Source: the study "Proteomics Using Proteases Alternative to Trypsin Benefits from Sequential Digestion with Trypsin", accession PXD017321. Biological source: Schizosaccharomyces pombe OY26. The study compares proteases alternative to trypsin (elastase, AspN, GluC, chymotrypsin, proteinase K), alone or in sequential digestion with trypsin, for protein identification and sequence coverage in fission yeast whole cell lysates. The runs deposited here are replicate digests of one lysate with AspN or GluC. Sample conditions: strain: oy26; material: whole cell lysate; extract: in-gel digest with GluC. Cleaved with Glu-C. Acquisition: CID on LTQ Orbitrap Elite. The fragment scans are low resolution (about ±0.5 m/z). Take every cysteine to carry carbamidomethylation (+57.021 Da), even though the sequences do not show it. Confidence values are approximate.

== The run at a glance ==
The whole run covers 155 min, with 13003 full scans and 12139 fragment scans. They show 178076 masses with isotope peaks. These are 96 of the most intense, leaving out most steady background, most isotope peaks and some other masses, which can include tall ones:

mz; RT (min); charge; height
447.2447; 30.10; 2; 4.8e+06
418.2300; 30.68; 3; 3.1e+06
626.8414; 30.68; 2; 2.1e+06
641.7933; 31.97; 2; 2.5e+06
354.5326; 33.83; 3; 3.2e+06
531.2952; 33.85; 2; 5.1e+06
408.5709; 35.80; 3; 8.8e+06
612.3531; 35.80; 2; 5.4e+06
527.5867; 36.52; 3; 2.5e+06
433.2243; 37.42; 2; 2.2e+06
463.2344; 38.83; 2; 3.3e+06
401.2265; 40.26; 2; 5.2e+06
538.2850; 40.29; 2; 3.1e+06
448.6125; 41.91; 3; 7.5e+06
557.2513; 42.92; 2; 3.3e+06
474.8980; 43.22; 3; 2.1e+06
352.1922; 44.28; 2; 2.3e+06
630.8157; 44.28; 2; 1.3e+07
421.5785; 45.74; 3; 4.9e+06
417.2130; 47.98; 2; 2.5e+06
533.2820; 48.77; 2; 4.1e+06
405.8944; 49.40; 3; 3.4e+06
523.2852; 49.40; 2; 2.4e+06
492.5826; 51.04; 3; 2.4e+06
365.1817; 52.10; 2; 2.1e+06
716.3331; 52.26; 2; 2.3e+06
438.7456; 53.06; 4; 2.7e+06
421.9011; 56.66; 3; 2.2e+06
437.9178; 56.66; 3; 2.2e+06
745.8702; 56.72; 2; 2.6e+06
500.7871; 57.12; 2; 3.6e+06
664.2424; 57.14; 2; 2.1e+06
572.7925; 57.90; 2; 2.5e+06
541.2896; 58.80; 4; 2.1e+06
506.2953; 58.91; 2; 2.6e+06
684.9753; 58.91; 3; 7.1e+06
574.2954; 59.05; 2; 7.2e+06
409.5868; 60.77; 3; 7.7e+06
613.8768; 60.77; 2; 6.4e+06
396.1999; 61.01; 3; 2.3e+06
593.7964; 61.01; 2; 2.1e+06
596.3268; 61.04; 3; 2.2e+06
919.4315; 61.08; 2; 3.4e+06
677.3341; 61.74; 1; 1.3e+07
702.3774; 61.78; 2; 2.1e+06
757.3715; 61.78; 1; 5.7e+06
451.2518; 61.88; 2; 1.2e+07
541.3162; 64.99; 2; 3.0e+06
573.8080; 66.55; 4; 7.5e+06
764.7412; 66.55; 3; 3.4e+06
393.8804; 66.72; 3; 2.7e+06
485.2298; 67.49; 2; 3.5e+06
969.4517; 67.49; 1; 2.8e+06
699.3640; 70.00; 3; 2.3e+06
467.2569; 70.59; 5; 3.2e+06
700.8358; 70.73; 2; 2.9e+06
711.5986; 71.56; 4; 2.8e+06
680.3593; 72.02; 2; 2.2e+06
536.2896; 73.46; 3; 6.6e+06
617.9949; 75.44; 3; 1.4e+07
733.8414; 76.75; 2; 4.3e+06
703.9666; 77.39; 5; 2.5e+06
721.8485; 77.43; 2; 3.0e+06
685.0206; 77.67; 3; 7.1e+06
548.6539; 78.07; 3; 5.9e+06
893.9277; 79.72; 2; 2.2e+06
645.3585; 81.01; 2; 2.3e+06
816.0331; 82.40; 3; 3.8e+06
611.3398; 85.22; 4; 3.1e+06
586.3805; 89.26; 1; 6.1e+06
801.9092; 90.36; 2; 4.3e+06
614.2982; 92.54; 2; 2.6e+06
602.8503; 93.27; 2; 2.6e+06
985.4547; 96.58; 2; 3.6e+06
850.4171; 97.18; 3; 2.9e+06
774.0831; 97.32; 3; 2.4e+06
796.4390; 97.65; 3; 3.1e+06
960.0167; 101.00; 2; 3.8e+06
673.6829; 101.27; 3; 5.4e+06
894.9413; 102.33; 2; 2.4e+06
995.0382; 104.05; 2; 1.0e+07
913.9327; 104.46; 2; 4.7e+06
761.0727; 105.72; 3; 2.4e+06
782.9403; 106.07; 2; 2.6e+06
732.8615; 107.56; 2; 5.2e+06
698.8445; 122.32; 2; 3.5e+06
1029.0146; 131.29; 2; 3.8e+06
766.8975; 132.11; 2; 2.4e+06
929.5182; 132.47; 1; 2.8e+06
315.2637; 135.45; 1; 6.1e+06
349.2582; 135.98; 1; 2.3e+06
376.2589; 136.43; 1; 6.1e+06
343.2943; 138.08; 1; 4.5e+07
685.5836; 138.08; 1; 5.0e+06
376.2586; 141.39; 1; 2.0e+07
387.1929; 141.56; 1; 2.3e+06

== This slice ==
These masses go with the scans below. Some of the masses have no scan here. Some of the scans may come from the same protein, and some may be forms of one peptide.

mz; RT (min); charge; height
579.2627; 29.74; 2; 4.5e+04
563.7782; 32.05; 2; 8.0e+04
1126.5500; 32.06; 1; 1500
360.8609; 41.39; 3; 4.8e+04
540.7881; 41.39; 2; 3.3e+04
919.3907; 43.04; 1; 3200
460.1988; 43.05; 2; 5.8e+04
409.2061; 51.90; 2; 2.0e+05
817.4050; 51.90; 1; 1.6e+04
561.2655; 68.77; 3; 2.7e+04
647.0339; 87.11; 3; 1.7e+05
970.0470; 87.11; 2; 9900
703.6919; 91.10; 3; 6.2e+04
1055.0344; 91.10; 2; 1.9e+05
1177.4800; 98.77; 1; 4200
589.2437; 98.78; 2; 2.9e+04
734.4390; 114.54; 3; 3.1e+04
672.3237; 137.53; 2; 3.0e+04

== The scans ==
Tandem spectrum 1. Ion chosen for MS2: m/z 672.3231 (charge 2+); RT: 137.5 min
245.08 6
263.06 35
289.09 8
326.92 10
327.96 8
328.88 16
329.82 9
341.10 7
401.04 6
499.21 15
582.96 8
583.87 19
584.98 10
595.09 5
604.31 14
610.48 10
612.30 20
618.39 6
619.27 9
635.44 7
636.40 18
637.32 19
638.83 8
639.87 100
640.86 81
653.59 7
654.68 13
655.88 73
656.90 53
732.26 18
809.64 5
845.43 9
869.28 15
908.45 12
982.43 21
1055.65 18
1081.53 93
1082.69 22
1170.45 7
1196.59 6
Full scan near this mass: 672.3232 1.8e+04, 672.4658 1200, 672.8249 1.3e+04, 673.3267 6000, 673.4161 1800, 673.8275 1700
Suggested sequence: [Acetyl]-MDPILQELVDE (secure)
From: Probable phosphoribomutase (SPCC1840.05c, O74478)
Ion assignments:
  1081.53 b9
  263.06 y2
  1082.69 b9+i
  982.43 b8
  612.30 b5
  732.26 y6
  1055.65 y9
  869.28 b7
  499.21 b4
  604.31 y5
  845.43 y7
  289.09 b2
  1170.45 y10
  1196.59 b10
  245.08 y2-H2O

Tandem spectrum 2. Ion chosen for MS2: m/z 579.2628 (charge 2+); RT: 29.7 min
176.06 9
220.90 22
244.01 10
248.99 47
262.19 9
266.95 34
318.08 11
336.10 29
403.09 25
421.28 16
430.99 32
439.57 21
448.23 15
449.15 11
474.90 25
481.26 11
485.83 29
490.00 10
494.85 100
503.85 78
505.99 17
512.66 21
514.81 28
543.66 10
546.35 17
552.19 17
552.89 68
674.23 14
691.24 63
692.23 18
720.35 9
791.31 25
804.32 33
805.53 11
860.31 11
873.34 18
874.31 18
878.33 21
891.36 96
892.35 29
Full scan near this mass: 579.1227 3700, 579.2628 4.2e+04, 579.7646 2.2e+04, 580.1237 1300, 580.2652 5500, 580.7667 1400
Suggested sequence: no confident match

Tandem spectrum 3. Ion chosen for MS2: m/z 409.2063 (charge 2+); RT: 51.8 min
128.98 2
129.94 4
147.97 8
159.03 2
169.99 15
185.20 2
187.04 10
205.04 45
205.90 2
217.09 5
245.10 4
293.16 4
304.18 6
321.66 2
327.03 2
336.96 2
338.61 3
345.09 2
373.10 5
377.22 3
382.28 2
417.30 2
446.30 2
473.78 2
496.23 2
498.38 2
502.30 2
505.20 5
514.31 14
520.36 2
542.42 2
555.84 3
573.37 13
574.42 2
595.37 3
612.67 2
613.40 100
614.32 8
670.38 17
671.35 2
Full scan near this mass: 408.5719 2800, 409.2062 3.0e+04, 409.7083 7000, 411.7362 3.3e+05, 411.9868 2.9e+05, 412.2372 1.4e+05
Suggested sequence: DERLVGE (secure)
From: Endoplasmic reticulum chaperone BiP (bip1, P36604)
Ion assignments:
  613.40 b5
  205.04 y2
  670.38 b6
  514.31 b4
  573.37 y5
  187.04 y2-H2O
  614.32 b5+i
  147.97 y1
  304.18 y3
  217.09 a2
  245.10 b2
  595.37 b5-H2O
  574.42 y5+i
  496.23 b4-H2O
  671.35 b6+i

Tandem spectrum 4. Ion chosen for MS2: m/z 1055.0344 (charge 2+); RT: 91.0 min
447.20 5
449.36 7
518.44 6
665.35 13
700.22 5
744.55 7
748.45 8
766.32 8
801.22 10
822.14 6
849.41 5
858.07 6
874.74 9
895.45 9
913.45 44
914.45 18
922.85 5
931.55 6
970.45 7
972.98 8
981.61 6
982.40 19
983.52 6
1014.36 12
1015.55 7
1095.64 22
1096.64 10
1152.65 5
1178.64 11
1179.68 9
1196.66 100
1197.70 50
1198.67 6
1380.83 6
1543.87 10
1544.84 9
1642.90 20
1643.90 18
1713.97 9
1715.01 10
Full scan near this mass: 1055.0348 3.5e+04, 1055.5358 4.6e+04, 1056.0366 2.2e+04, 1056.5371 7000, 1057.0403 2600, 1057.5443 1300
Suggested sequence: IIANDQGNRITPSYVAFTE (secure)
From: Endoplasmic reticulum chaperone BiP (bip1, P36604)
Ion assignments:
  1196.66 b11
  1197.70 b11+i
  913.45 y8
  1095.64 b10
  1642.90 b15
  982.40 b9
  1643.90 b15+i
  914.45 y8+i
  1014.36 y9
  1178.64 b11-H2O
  1715.01 b16+i
  1543.87 b14
  1096.64 b10+i
  1544.84 b14+i
  1713.97 b16
  895.45 y8-H2O
  1015.55 y9+i
  449.36 y4-H2O
  822.14 b15²⁺
  981.61 b18²⁺
  1380.83 b13
  983.52 b9+i
  849.41 y15²⁺

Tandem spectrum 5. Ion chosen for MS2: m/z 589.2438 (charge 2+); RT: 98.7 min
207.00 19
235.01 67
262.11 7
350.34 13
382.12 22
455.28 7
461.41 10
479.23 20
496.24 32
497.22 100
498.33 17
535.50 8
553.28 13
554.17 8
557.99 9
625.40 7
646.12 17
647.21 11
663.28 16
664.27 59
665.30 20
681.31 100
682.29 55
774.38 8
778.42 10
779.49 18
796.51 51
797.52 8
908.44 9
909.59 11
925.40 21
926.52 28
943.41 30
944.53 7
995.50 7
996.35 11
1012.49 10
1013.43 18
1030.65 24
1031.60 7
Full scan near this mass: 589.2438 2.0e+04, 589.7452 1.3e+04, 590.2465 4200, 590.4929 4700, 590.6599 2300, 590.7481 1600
Suggested sequence: SFFNGQDFSE (secure)
From: Endoplasmic reticulum chaperone BiP (bip1, P36604)
Ion assignments:
  497.22 y4
  681.31 b6
  235.01 y2 or b2
  664.27 b6-NH3 or y6-H2O
  682.29 y6
  796.51 y7 or b7
  496.24 b4
  943.41 y8 or b8
  382.12 y3 or b3
  925.40 b8-H2O or y8-H2O
  479.23 b4-NH3 or y4-H2O
  207.00 a2
  1013.43 b9-NH3
  498.33 y4+i
  663.28 b6-H2O
  553.28 b5
  1012.49 b9-H2O
  778.42 b7-H2O
  625.40 y5

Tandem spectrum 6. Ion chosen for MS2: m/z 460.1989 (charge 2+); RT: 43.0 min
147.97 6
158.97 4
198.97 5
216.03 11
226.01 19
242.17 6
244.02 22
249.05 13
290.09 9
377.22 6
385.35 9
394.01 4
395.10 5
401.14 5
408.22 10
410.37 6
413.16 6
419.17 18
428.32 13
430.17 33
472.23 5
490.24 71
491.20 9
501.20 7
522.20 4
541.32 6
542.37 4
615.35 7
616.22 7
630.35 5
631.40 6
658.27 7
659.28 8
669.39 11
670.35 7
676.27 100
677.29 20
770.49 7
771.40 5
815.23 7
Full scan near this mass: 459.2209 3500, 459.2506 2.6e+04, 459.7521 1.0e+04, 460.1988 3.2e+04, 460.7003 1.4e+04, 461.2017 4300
Suggested sequence: NEWAEDR (secure)
From: Suppressor of kinetochore protein 1 (skp1, Q9Y709)
Ion assignments:
  676.27 y5
  490.24 y4
  430.17 b3
  244.02 b2
  677.29 y5+i
  226.01 b2-H2O
  419.17 y3
  216.03 a2
  491.20 y4+i
  290.09 y2
  659.28 y5-NH3
  501.20 b4
  658.27 y5-H2O
  413.16 b3-NH3
  472.23 y4-H2O
  630.35 b5
  401.14 y3-H2O
  158.97 W immonium

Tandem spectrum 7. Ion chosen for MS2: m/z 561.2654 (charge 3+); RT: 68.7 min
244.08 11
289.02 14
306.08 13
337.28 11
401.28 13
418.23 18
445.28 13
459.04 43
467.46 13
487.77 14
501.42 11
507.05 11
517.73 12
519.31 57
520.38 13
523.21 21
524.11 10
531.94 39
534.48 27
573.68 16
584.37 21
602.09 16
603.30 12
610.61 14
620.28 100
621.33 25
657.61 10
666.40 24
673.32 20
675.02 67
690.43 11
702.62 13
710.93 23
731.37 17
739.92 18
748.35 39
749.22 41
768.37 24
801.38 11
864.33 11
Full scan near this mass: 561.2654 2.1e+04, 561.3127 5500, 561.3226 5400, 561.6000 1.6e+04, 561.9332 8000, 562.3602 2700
Suggested sequence: WFKLDQDETTRNE (secure)
From: Probable phosphoribomutase (SPCC1840.05c, O74478)
Ion assignments:
  620.28 y5
  675.02 y11²⁺
  519.31 y4
  749.22 y6
  748.35 y12²⁺
  531.94 b8²⁺
  621.33 y5+i
  710.93 b11²⁺
  673.32 b5-NH3
  418.23 y3
  445.28 b3-NH3
  306.08 a2
  467.46 b7²⁺
  520.38 y4+i
  864.33 y7
  244.08 y2-H2O
  690.43 b5

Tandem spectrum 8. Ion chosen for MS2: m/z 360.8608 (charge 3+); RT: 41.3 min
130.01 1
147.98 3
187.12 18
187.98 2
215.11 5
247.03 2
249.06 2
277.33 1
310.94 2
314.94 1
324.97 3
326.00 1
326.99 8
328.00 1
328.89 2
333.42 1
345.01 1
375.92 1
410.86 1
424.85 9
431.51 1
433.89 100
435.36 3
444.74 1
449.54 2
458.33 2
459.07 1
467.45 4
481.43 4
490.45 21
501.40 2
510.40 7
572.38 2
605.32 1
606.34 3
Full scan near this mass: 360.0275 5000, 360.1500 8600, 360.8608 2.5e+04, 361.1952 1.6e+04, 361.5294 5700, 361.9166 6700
Suggested sequence: TLSRAKFEE (secure)
From: Endoplasmic reticulum chaperone BiP (bip1, P36604)
Ion assignments:
  433.89 y7²⁺
  490.45 y8²⁺
  187.12 a2
  424.85 y7-H2O²⁺
  215.11 b2
  467.45 b8²⁺
  481.43 y8-H2O²⁺
  606.34 y5-NH3
  147.98 y1
  458.33 b4

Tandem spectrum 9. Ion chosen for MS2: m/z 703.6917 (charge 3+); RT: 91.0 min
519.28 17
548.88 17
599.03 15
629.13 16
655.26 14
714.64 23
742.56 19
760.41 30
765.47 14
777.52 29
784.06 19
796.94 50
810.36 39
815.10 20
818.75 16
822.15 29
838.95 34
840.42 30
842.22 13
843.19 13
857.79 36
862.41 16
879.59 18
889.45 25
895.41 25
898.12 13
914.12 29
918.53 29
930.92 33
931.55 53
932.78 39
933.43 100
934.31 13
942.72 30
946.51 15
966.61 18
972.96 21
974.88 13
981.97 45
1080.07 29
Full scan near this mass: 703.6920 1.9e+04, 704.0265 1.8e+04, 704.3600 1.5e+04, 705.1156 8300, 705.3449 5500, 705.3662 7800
Suggested sequence: IIANDQGNRITPSYVAFTE (probable)
From: Endoplasmic reticulum chaperone BiP (bip1, P36604)
Ion assignments:
  981.97 b18²⁺
  857.79 b16²⁺
  930.92 b17²⁺
  822.15 b15²⁺
  895.41 y8-H2O
  599.03 b11²⁺
  655.26 b6

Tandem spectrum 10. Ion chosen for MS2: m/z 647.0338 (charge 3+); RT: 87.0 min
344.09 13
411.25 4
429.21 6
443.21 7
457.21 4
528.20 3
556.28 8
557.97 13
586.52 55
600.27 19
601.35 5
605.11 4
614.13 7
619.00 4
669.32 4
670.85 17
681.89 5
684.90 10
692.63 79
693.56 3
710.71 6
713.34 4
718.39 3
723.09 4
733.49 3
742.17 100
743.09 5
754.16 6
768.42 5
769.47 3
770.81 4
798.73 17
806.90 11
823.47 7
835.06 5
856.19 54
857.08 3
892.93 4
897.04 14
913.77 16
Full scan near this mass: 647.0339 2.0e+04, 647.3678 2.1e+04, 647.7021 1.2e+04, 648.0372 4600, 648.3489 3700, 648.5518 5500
Suggested sequence: IDDIVLVGGSTRIPKVQE (secure)
From: Endoplasmic reticulum chaperone BiP (bip1, P36604)
Ion assignments:
  742.17 y14²⁺
  692.63 y13²⁺
  586.52 y11²⁺
  856.19 y16²⁺
  600.27 y5
  798.73 y15²⁺
  670.85 b13²⁺
  913.77 y17²⁺
  557.97 y10²⁺
  344.09 b3
  556.28 b5
  768.42 b7
  601.35 y5+i
  713.34 y6
  669.32 b6
  457.21 b4
  769.47 b7+i

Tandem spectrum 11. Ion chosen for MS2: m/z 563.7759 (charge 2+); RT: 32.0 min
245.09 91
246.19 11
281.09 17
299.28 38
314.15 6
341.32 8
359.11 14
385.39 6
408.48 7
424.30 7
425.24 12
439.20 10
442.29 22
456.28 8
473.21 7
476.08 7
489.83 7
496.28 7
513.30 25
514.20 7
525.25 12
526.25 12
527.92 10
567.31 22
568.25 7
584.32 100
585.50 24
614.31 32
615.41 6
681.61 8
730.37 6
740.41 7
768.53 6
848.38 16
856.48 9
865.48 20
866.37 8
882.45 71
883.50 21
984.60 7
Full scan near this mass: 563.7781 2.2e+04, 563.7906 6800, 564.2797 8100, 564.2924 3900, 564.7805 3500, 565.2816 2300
Suggested sequence: AAKNQAPSNPE (secure)
From: Endoplasmic reticulum chaperone BiP (bip1, P36604)
Ion assignments:
  584.32 b6
  245.09 y2
  882.45 b9
  614.31 y6
  513.30 b5
  585.50 b6+i
  567.31 b6-NH3
  883.50 b9+i
  865.48 b9-NH3
  359.11 y3
  526.25 y5-NH3
  525.25 y5-H2O
  856.48 y8
  866.37 b9-NH3+i
  568.25 b6-NH3+i
  514.20 b5+i
  740.41 a8
  984.60 y9
  496.28 b5-NH3
  615.41 y6+i
  768.53 b8

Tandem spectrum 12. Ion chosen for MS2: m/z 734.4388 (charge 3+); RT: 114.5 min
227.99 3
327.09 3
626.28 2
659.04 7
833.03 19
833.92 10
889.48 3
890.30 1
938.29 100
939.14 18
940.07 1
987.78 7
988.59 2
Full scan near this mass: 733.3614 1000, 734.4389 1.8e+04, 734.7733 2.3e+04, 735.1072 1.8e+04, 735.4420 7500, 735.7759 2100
Suggested sequence: INVPIPLPNVSSNVLRKVLE (uncertain)
From: Suppressor of kinetochore protein 1 (skp1, Q9Y709), if the peptide is right
Ion assignments:
  938.29 y17²⁺
  833.03 y15²⁺
  987.78 y18²⁺
  659.04 y18³⁺
  327.09 b3
  227.99 b2
  889.48 y16²⁺

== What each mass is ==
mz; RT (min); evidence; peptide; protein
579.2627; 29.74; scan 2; not assigned; -
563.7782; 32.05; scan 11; AAKNQAPSNPE; bip1
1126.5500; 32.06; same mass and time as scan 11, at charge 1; AAKNQAPSNPE; bip1
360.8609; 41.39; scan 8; TLSRAKFEE; bip1
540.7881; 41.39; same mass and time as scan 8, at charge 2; TLSRAKFEE; bip1
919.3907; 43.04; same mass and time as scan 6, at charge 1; NEWAEDR; skp1
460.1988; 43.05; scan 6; NEWAEDR; skp1
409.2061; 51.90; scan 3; DERLVGE; bip1
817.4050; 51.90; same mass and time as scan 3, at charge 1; DERLVGE; bip1
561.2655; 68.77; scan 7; WFKLDQDETTRNE; SPCC1840.05c
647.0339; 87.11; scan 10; IDDIVLVGGSTRIPKVQE; bip1
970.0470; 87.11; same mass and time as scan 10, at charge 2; IDDIVLVGGSTRIPKVQE; bip1
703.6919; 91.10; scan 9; IIANDQGNRITPSYVAFTE; bip1
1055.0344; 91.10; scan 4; IIANDQGNRITPSYVAFTE; bip1
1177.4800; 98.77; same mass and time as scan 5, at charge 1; SFFNGQDFSE; bip1
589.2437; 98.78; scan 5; SFFNGQDFSE; bip1
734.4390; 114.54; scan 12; INVPIPLPNVSSNVLRKVLE (uncertain); skp1, if the peptide is right
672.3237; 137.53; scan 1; [Acetyl]-MDPILQELVDE; SPCC1840.05c

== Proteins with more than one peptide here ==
- Scans 1 and 7: 2 peptides of Probable phosphoribomutase (SPCC1840.05c, O74478). These scans cover residues 1-24 of its 587 residues.
- Scans 3, 4, 5, 8, 9, 10 and 11: 6 peptides of Endoplasmic reticulum chaperone BiP (bip1, P36604). These scans cover residues 59-95, 316-334 and 361-378 of its 663 residues.